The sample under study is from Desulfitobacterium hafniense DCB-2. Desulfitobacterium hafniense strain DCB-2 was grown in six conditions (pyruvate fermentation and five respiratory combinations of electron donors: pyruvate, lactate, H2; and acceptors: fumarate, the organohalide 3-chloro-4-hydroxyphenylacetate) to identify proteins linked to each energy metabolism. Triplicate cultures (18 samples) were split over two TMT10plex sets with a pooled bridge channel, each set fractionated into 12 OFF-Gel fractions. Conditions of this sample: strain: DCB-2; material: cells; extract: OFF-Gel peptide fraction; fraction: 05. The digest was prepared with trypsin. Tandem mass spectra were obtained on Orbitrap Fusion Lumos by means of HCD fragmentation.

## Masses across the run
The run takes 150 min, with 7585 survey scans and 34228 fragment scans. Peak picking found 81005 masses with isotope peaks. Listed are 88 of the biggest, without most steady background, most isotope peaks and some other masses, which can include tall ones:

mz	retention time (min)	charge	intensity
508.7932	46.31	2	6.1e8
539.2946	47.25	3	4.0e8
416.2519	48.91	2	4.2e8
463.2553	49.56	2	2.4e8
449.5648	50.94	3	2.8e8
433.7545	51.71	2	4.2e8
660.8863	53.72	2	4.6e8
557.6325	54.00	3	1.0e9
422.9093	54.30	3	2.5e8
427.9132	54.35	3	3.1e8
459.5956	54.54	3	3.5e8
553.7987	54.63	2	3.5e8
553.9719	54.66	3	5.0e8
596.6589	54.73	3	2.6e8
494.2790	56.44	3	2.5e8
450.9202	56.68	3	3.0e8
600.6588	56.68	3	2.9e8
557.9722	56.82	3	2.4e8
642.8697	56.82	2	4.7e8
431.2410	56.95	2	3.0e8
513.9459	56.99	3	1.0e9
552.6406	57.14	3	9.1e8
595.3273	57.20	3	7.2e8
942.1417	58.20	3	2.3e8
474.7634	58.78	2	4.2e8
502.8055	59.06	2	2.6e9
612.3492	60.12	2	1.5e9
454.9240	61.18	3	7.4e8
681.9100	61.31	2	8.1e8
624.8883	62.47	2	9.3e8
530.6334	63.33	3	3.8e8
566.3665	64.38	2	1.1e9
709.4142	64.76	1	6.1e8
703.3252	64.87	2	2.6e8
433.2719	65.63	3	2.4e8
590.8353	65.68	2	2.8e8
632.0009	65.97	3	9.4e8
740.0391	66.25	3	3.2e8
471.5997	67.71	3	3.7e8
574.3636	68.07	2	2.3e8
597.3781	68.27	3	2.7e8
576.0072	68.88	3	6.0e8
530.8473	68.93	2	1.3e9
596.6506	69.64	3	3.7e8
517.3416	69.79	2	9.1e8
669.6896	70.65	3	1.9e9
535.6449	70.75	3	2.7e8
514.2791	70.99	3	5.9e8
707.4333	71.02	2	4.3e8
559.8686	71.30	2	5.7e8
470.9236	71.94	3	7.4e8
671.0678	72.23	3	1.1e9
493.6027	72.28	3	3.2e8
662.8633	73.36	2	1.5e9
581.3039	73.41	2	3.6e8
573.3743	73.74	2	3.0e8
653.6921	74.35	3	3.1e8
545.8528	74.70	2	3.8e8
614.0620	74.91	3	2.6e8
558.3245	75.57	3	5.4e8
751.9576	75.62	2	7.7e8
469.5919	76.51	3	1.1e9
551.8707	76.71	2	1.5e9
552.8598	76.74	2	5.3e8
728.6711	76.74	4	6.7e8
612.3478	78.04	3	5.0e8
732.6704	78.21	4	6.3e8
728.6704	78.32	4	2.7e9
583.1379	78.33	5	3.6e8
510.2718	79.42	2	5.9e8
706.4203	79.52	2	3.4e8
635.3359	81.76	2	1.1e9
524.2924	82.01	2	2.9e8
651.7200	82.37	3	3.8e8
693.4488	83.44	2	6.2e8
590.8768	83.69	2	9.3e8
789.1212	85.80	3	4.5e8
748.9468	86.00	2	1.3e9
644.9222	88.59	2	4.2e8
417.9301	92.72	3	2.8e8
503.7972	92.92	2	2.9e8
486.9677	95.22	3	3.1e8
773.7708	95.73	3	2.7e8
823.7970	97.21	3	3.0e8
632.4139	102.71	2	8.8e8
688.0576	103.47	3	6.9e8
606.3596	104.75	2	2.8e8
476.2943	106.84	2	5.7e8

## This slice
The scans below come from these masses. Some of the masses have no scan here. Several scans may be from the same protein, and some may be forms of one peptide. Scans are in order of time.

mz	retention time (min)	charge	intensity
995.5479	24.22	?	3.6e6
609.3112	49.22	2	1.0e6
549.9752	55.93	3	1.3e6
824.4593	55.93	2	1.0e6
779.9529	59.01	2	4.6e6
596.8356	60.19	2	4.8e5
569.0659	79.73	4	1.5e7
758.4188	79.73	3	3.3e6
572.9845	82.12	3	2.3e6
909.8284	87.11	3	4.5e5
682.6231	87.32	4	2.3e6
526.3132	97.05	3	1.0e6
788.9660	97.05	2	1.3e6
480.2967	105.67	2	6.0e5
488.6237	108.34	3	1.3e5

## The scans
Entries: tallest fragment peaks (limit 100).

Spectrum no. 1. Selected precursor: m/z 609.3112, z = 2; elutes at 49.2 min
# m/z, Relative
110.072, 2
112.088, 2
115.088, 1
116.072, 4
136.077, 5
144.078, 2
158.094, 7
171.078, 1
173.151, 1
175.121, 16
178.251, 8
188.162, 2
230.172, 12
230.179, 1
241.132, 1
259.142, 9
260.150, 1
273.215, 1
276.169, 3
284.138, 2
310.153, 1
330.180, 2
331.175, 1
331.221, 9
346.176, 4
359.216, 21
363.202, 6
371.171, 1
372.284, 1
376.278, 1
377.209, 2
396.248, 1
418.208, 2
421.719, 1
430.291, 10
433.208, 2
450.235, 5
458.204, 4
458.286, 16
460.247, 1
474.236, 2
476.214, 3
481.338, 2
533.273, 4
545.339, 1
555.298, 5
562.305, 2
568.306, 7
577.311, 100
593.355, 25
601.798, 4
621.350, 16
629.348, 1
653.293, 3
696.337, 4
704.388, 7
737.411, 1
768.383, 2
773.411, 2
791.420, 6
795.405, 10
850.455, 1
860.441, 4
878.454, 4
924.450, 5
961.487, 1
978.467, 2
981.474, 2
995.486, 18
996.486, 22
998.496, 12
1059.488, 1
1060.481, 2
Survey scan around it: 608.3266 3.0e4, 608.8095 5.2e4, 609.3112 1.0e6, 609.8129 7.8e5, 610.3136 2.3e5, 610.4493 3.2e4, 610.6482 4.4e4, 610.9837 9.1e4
Match: [+229.1629]-EVYM[+15.9949]SSTR
Reliability: near certain
Peak labels: 175.121 = y1, 276.169 = y2, 363.202 = y3, 450.235 = y4, 359.216 = b1, 458.286 = b2, 621.350 = b3, 768.383 = b4, 158.094 = y1-NH3, 259.142 = y2-NH3, 346.176 = y3-NH3, 433.208 = y4-NH3, 533.273 = y5-CH4SO, 696.337 = y6-CH4SO, 795.405 = y7-CH4SO, 704.388 = b4-CH4SO, 791.420 = b5-CH4SO, 878.454 = b6-CH4SO, 924.450 = b6-H2O, 331.221 = a1, 430.291 = a2, 593.355 = a3, 577.311 = precursor-CH4SO++, 112.088 = immonium R-NH3, 136.077 = immonium Y, 230.172 = intact tag

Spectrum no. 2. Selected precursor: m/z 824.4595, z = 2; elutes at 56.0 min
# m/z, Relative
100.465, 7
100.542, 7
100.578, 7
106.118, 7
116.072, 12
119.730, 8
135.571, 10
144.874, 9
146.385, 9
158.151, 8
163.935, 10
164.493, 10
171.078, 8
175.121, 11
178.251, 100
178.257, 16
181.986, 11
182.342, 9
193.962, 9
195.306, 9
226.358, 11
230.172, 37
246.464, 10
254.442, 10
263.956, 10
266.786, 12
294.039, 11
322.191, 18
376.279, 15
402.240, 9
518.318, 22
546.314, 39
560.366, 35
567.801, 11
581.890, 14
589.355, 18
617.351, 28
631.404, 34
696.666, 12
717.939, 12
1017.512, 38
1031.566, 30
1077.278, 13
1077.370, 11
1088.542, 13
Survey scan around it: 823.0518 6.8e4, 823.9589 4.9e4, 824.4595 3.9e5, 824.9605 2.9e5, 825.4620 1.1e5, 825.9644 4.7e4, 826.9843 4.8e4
Match: [+229.1629]-TGGTAPSTDAPSK[+229.1629]
Reliability: very likely
Peak labels: 376.279 = y1, 560.366 = y3, 631.404 = y4, 1031.566 = y8, 546.314 = b4, 617.351 = b5, 1017.512 = b9, 1088.542 = b10, 518.318 = a4, 589.355 = a5, 230.172 = intact tag

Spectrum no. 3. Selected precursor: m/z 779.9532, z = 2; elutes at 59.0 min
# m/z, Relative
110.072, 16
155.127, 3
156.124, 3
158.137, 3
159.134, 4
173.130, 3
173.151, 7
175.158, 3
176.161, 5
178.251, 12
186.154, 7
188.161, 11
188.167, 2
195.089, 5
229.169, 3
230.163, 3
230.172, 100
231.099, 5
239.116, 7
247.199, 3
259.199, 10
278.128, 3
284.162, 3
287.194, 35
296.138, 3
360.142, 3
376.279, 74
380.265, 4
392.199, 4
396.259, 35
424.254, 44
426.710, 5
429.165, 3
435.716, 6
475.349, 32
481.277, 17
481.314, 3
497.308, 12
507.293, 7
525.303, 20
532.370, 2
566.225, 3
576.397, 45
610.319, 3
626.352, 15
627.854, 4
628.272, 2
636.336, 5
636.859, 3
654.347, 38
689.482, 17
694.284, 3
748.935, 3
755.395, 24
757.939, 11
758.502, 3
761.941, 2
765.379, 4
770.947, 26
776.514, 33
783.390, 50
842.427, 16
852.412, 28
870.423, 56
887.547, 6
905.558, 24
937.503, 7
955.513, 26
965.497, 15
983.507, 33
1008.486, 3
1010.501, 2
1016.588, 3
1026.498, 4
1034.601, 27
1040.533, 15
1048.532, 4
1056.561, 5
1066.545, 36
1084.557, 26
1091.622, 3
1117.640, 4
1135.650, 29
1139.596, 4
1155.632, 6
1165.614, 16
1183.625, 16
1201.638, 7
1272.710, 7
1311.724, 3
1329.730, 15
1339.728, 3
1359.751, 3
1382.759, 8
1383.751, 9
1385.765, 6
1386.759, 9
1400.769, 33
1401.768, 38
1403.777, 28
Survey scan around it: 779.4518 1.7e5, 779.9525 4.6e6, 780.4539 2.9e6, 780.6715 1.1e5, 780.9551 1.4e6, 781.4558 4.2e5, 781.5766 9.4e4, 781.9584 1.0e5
Match: [+229.1629]-GHTEESITVK[+229.1629]
Reliability: near certain
Peak labels: 376.279 = y1, 475.349 = y2, 576.397 = y3, 689.482 = y4, 776.514 = y5, 905.558 = y6, 1034.601 = y7, 1135.650 = y8, 1272.710 = y9, 636.859 = y9++, 287.194 = b1, 424.254 = b2, 525.303 = b3, 654.347 = b4, 783.390 = b5, 392.199 = b5++, 870.423 = b6, 435.716 = b6++, 983.507 = b7, 1084.557 = b8, 1183.625 = b9, 758.502 = y5-H2O, 887.547 = y6-H2O, 1016.588 = y7-H2O, 1117.640 = y8-H2O, 627.854 = y9-H2O++, 507.293 = b3-H2O, 636.336 = b4-H2O, 765.379 = b5-H2O, 852.412 = b6-H2O, 426.710 = b6-H2O++, 965.497 = b7-H2O, 1066.545 = b8-H2O, 1165.614 = b9-H2O, 259.199 = a1, 396.259 = a2, 497.308 = a3, 626.352 = a4, 755.395 = a5, 842.427 = a6, 955.513 = a7, 1056.561 = a8, 1155.632 = a9, 770.947 = precursor-H2O++, 231.099 = internal-TE, 239.116 = internal-HT, 360.142 = internal-TEE, 110.072 = immonium H, 230.172 = intact tag

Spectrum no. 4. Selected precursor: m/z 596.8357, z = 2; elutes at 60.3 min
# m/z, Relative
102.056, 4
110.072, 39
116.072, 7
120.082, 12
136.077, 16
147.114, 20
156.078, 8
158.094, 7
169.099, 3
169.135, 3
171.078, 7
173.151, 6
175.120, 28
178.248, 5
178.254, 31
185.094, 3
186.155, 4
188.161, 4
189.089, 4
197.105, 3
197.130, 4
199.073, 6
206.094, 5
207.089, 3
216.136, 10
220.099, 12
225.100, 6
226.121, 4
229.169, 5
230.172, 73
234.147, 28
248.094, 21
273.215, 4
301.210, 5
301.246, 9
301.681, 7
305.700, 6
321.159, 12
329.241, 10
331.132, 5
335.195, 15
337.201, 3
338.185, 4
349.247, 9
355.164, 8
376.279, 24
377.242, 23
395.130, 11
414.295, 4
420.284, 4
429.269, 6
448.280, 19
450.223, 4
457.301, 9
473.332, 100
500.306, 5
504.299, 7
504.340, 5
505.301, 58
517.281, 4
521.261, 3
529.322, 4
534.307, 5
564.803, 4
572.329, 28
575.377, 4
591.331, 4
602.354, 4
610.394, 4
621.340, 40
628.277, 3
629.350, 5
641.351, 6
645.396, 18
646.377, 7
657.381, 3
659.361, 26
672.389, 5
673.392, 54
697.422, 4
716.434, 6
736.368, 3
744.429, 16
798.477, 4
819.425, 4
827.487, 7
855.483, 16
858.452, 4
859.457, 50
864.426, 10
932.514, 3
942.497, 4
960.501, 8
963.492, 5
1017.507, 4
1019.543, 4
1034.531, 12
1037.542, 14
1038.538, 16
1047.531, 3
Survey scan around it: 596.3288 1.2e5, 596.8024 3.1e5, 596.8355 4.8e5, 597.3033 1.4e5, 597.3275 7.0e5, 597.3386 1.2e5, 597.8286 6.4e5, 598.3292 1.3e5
Match: [+229.1629]-VQDSPVYR
Reliability: near certain
Peak labels: 175.120 = y1, 338.185 = y2, 534.307 = y4, 621.340 = y5, 736.368 = y6, 864.426 = y7, 329.241 = b1, 457.301 = b2, 572.329 = b3, 659.361 = b4, 855.483 = b6, 158.094 = y1-NH3, 321.159 = y2-NH3, 517.281 = y4-NH3, 641.351 = b4-H2O, 301.246 = a1, 827.487 = a6, 136.077 = immonium Y, 230.172 = intact tag

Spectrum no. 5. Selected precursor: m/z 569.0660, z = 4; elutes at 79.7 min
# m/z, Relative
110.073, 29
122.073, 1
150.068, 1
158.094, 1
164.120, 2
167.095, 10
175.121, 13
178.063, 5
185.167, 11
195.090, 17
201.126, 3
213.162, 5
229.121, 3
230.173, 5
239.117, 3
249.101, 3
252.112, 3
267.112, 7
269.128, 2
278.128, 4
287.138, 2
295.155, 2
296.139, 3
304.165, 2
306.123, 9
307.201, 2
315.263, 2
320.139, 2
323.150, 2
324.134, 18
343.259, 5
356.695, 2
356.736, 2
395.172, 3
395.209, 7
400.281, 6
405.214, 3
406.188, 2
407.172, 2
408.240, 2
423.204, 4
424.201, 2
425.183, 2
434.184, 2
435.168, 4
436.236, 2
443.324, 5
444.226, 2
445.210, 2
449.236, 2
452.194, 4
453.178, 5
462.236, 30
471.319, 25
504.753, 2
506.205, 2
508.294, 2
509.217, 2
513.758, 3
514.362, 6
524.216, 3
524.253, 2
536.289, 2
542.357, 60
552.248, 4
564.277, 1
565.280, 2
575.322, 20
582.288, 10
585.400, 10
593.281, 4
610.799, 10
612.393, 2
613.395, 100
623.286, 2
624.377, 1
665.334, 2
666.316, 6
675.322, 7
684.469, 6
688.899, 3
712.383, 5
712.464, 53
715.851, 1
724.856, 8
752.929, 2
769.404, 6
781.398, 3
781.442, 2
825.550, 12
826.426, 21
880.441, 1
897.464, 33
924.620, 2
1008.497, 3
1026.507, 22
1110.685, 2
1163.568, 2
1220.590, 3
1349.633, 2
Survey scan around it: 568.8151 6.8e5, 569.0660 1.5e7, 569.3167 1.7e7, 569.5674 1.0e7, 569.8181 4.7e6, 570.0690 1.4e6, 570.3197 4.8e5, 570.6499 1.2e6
Match: [+229.1629]-LGAAAVIVEGHEAGGHLGTER
Reliability: near certain
Peak labels: 175.121 = y1, 304.165 = y2, 405.214 = y3, 462.236 = y4, 575.322 = y5, 712.383 = y6, 356.695 = y6++, 769.404 = y7, 826.426 = y8, 897.464 = y9, 449.236 = y9++, 1026.507 = y10, 513.758 = y10++, 1163.568 = y11, 582.288 = y11++, 1220.590 = y12, 610.799 = y12++, 1349.633 = y13, 675.322 = y13++, 724.856 = y14++, 781.398 = y15++, 343.259 = b1, 400.281 = b2, 471.319 = b3, 542.357 = b4, 613.395 = b5, 712.464 = b6, 825.550 = b7, 924.620 = b8, 1110.685 = b10, 624.377 = b11++, 688.899 = b12++, 752.929 = b14++, 781.442 = b15++, 158.094 = y1-NH3, 287.138 = y2-NH3, 444.226 = y4-H2O, 445.210 = y4-NH3, 880.441 = y9-NH3, 1008.497 = y10-H2O, 504.753 = y10-H2O++, 666.316 = y13-H2O++, 715.851 = y14-H2O++, 315.263 = a1, 443.324 = a3, 514.362 = a4, 585.400 = a5, 684.469 = a6, 167.095 = internal-GH-CO, 185.167 = internal-VI-CO, 195.090 = internal-GH, 201.126 = internal-VE-CO, 213.162 = internal-VI, 229.121 = internal-VE, 239.117 = internal-HE-CO, 249.101 = internal-HE-H2O, 252.112 = internal-GGH, 267.112 = internal-HE, 306.123 = internal-EGH-H2O, 323.150 = internal-AGGH, 324.134 = internal-EGH, 395.172 = internal-GHEA, 423.204 = internal-VEGH, 453.178 = internal-EGHE, 110.073 = immonium H, 230.173 = intact tag

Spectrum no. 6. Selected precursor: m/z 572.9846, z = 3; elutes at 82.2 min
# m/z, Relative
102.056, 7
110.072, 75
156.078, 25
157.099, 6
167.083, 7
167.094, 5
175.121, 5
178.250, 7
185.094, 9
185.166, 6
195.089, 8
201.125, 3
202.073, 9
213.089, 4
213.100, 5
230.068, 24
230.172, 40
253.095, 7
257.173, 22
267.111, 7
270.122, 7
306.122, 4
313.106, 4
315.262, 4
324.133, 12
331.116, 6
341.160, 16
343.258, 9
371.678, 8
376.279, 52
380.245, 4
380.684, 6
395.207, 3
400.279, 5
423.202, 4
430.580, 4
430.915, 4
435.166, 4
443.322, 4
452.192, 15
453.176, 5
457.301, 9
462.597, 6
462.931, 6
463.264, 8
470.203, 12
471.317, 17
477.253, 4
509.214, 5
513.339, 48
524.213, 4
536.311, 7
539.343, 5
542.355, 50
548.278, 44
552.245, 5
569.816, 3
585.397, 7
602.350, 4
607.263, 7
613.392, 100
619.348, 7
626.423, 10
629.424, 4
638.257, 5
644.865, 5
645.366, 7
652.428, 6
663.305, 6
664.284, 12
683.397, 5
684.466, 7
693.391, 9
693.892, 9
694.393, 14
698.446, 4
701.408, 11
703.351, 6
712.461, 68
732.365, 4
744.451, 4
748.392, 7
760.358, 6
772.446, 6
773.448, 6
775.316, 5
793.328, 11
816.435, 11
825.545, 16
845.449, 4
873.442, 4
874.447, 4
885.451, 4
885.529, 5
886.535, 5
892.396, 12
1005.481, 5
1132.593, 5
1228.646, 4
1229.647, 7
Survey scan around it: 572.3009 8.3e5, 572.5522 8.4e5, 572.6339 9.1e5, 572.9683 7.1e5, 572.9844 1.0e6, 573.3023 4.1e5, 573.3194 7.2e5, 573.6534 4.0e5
Against scan 5, the neutral mass is about 556.30 Da lighter. The peaks in common include that scan's b1, b2, b3, b4, b5, b6 and b7. Shifted by that mass: scan 5's y6 to 156.078 (y1 here), y7 to 213.100 (y2 here), y8 to 270.122 (y3 here), y9 to 341.160 (y4 here), y10 to 470.203 (y5 here).
Match: [+229.1629]-LGAAAVIVEGHEAGGH
Reliability: near certain
Peak labels: 156.078 = y1, 213.100 = y2, 270.122 = y3, 341.160 = y4, 470.203 = y5, 607.263 = y6, 664.284 = y7, 793.328 = y8, 892.396 = y9, 1005.481 = y10, 343.258 = b1, 400.279 = b2, 471.317 = b3, 542.355 = b4, 613.392 = b5, 712.461 = b6, 825.545 = b7, 195.089 = y2-H2O, 452.192 = y5-H2O, 775.316 = y8-H2O, 315.262 = a1, 443.322 = a3, 585.397 = a5, 684.466 = a6, 267.111 = internal-HE, 306.122 = internal-EGH-H2O, 324.133 = internal-EGH, 423.202 = internal-VEGH, 453.176 = internal-EGHE, 102.056 = immonium E, 110.072 = immonium H, 230.172 = intact tag

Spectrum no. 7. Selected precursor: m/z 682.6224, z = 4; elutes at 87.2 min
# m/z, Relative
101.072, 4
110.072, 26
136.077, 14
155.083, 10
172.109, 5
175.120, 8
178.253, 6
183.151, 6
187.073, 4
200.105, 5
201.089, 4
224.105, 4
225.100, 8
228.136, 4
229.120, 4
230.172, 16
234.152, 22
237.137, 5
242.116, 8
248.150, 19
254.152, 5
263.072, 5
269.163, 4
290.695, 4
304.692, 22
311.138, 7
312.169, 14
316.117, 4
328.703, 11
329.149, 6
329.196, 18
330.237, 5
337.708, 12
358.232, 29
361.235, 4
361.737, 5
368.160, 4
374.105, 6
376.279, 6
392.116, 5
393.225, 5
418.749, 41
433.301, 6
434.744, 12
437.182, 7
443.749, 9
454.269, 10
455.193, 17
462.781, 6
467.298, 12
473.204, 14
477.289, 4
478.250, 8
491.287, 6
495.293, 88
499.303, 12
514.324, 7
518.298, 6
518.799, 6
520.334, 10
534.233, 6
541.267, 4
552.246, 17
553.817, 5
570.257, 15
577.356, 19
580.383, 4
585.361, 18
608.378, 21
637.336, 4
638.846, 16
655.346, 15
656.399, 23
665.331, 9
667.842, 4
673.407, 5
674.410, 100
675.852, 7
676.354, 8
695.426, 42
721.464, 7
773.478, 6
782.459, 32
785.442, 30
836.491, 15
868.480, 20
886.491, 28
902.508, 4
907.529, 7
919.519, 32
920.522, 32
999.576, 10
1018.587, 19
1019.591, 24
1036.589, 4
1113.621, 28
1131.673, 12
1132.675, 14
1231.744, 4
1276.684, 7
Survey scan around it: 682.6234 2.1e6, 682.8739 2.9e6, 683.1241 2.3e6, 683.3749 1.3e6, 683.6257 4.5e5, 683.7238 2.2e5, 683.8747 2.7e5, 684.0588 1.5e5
Match: [+229.1629]-QHLLDAQAEDM[+15.9949]VIVHSPVGLPGR
Reliability: near certain
Peak labels: 175.120 = y1, 329.196 = y3, 499.303 = y5, 695.426 = y7, 782.459 = y8, 919.519 = y9, 1018.587 = y10, 1131.673 = y11, 358.232 = b1, 495.293 = b2, 248.150 = b2++, 608.378 = b3, 304.692 = b3++, 721.464 = b4, 361.235 = b4++, 836.491 = b5, 418.749 = b5++, 907.529 = b6, 454.269 = b6++, 518.298 = b7++, 553.817 = b8++, 675.852 = b10++, 312.169 = y3-NH3, 330.237 = a1, 467.298 = a2, 580.383 = a3, 254.152 = internal-PVG, 311.138 = internal-QAE-H2O, 316.117 = internal-AED, 329.149 = internal-QAE, 374.105 = internal-EDM[+15.9949]-H2O, 392.116 = internal-EDM[+15.9949], 101.072 = immonium Q, 110.072 = immonium H, 230.172 = intact tag, 518.799 = b7++ 13C, 676.354 = b10++ 13C, 920.522 = y9 13C, 1132.675 = y11 13C

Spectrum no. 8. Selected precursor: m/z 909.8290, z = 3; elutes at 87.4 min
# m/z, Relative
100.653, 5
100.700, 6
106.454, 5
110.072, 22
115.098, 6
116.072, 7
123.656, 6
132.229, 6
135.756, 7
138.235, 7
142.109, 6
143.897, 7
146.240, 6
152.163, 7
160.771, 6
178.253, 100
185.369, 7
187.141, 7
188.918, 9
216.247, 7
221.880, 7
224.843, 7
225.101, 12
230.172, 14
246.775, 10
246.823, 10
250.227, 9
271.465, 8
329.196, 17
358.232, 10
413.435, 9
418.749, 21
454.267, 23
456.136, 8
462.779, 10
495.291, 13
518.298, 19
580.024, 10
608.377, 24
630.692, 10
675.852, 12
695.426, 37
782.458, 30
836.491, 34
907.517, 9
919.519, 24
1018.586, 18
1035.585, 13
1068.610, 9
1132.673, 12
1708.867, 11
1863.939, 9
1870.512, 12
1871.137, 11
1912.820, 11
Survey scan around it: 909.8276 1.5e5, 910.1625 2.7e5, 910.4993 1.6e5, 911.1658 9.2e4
The same neutral mass as scan 7, in a different charge state and at about the same time. Recurring here: scan 7's b6++, b7++, b10++, y3, y7, y8, y9 and y10.
Match: [+229.1629]-QHLLDAQAEDM[+15.9949]VIVHSPVGLPGR
Reliability: near certain
Peak labels: 329.196 = y3, 695.426 = y7, 782.458 = y8, 919.519 = y9, 1018.586 = y10, 358.232 = b1, 495.291 = b2, 608.377 = b3, 836.491 = b5, 418.749 = b5++, 454.267 = b6++, 1035.585 = b7, 518.298 = b7++, 675.852 = b10++, 225.101 = internal-HS, 110.072 = immonium H, 230.172 = intact tag

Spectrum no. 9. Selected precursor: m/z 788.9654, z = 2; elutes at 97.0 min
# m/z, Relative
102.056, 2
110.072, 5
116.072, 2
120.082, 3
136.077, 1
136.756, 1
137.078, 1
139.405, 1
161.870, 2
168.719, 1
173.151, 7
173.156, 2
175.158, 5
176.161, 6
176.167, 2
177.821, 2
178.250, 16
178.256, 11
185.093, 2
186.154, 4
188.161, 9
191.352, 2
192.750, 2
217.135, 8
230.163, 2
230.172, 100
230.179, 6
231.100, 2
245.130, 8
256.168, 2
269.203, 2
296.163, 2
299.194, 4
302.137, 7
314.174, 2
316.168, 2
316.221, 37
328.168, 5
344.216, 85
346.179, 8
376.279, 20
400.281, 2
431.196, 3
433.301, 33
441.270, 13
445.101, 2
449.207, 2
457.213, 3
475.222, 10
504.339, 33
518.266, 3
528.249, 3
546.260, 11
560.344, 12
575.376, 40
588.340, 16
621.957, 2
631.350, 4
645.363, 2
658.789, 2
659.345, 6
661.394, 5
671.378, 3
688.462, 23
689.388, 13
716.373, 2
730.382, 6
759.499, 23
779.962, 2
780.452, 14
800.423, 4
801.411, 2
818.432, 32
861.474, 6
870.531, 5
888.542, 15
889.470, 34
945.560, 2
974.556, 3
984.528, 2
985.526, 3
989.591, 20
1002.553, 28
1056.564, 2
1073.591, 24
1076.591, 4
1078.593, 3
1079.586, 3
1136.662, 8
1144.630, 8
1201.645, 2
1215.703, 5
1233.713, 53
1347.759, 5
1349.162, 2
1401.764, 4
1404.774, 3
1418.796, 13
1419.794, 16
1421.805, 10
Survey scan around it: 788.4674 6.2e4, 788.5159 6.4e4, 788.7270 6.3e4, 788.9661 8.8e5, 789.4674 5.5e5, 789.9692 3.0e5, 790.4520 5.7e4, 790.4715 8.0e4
Match: [+229.1629]-NPFTEALAAGK[+229.1629]
Reliability: near certain
Peak labels: 376.279 = y1, 433.301 = y2, 504.339 = y3, 575.376 = y4, 688.462 = y5, 759.499 = y6, 888.542 = y7, 989.591 = y8, 1136.662 = y9, 1233.713 = y10, 344.216 = b1, 441.270 = b2, 588.340 = b3, 689.388 = b4, 818.432 = b5, 889.470 = b6, 1002.553 = b7, 1073.591 = b8, 1144.630 = b9, 1201.645 = b10, 870.531 = y7-H2O, 1215.703 = y10-H2O, 671.378 = b4-H2O, 800.423 = b5-H2O, 801.411 = b5-NH3, 985.526 = b7-NH3, 1056.564 = b8-NH3, 316.221 = a1, 560.344 = a3, 661.394 = a4, 861.474 = a6, 974.556 = a7, 779.962 = precursor-H2O++, 780.452 = precursor-NH3++, 217.135 = internal-PF-CO, 231.100 = internal-TE, 245.130 = internal-PF, 256.168 = internal-ALA, 296.163 = internal-EAL-H2O, 302.137 = internal-TEA, 314.174 = internal-EAL, 328.168 = internal-PFT-H2O, 346.179 = internal-PFT, 449.207 = internal-FTEA, 475.222 = internal-PFTE, 546.260 = internal-PFTEA, 659.345 = internal-PFTEAL, 102.056 = immonium E, 120.082 = immonium F, 230.172 = intact tag

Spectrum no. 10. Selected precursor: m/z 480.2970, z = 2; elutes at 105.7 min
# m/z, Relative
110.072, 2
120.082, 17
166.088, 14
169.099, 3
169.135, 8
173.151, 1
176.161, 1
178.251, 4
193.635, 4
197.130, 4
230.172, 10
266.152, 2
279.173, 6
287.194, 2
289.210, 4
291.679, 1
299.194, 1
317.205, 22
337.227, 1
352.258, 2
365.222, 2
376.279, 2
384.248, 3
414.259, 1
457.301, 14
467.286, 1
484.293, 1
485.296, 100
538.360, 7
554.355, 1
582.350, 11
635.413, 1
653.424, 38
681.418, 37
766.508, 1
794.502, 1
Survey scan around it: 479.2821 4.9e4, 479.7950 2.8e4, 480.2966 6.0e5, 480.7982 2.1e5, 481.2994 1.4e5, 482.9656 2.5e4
Match: [+229.1629]-SPAPVLF
Reliability: near certain
Peak labels: 166.088 = y1, 279.173 = y2, 317.205 = b1, 414.259 = b2, 485.296 = b3, 582.350 = b4, 681.418 = b5, 794.502 = b6, 467.286 = b3-H2O, 289.210 = a1, 457.301 = a3, 554.355 = a4, 653.424 = a5, 766.508 = a6, 169.099 = internal-PA, 169.135 = internal-PV-CO, 197.130 = internal-PV, 266.152 = internal-PAP, 365.222 = internal-PAPV, 120.082 = immonium F, 230.172 = intact tag

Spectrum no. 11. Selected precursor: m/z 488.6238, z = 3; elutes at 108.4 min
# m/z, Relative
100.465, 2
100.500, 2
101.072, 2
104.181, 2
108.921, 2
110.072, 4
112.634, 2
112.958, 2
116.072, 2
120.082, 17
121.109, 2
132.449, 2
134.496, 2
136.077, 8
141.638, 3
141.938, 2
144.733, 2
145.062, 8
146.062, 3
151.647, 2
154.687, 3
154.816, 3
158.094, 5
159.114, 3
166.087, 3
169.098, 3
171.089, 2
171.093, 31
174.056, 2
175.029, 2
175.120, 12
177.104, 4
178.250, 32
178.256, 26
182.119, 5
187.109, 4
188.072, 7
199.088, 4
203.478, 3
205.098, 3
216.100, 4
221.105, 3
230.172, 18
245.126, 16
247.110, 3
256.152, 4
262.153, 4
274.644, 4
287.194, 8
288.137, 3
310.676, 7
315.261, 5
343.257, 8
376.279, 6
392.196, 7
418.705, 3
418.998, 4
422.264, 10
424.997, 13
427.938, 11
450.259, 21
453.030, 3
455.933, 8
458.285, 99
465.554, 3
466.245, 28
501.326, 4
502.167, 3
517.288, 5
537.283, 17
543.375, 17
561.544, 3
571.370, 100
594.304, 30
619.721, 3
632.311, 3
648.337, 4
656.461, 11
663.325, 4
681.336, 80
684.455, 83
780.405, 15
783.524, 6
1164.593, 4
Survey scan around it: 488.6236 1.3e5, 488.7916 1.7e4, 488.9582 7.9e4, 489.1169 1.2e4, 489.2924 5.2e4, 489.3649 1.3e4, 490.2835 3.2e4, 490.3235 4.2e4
Match: [+229.1629]-IDLLVSGAGFSR
Reliability: near certain
Peak labels: 175.120 = y1, 262.153 = y2, 466.245 = y4, 537.283 = y5, 594.304 = y6, 681.336 = y7, 780.405 = y8, 343.257 = b1, 458.285 = b2, 571.370 = b3, 684.455 = b4, 783.524 = b5, 158.094 = y1-NH3, 245.126 = y2-NH3, 392.196 = y3-NH3, 663.325 = y7-H2O, 315.261 = a1, 543.375 = a3, 656.461 = a4, 145.062 = internal-SG, 159.114 = internal-VS-CO, 169.098 = internal-VS-H2O, 177.104 = internal-GF-CO, 187.109 = internal-VS, 205.098 = internal-GF, 216.100 = internal-SGA, 120.082 = immonium F, 230.172 = intact tag

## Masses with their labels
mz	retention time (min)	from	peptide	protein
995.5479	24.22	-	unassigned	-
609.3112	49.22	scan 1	[+229.1629]-EVYM[+15.9949]SSTR	Protein serine/threonine phosphatase (B8FS75)
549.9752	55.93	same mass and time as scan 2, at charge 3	[+229.1629]-TGGTAPSTDAPSK[+229.1629]	S-layer domain protein (B8FU09)
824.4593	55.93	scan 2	[+229.1629]-TGGTAPSTDAPSK[+229.1629]	S-layer domain protein (B8FU09)
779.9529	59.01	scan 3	[+229.1629]-GHTEESITVK[+229.1629]	S-layer domain protein (B8FU09)
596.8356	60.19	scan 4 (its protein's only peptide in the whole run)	[+229.1629]-VQDSPVYR	Transcriptional regulator, LysR family (B8G0R2) (rests on one peptide)
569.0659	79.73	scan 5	[+229.1629]-LGAAAVIVEGHEAGGHLGTER	Probable nitronate monooxygenase (B8FRS1)
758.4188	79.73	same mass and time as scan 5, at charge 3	[+229.1629]-LGAAAVIVEGHEAGGHLGTER	Probable nitronate monooxygenase (B8FRS1)
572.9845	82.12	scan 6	[+229.1629]-LGAAAVIVEGHEAGGH	Probable nitronate monooxygenase (B8FRS1)
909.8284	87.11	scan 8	[+229.1629]-QHLLDAQAEDM[+15.9949]VIVHSPVGLPGR	Probable nitronate monooxygenase (B8FRS1)
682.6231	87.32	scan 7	[+229.1629]-QHLLDAQAEDM[+15.9949]VIVHSPVGLPGR	Probable nitronate monooxygenase (B8FRS1)
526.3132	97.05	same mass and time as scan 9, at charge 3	[+229.1629]-NPFTEALAAGK[+229.1629]	Probable nitronate monooxygenase (B8FRS1)
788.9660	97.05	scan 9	[+229.1629]-NPFTEALAAGK[+229.1629]	Probable nitronate monooxygenase (B8FRS1)
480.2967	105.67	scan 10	[+229.1629]-SPAPVLF	S-layer domain protein (B8FU09)
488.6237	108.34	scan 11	[+229.1629]-IDLLVSGAGFSR	Probable nitronate monooxygenase (B8FRS1)

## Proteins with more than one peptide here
- Scans 2, 3 and 10: 3 peptides of S-layer domain protein (Dhaf_0491, B8FU09). These scans cover residues 410-416, 475-484 and 842-854 of its 857 residues.
- Scans 5, 6, 7, 8, 9 and 11: 5 peptides of Probable nitronate monooxygenase (Dhaf_3815, B8FRS1). These scans cover residues 92-103, 132-152, 212-234 and 238-248 of its 314 residues.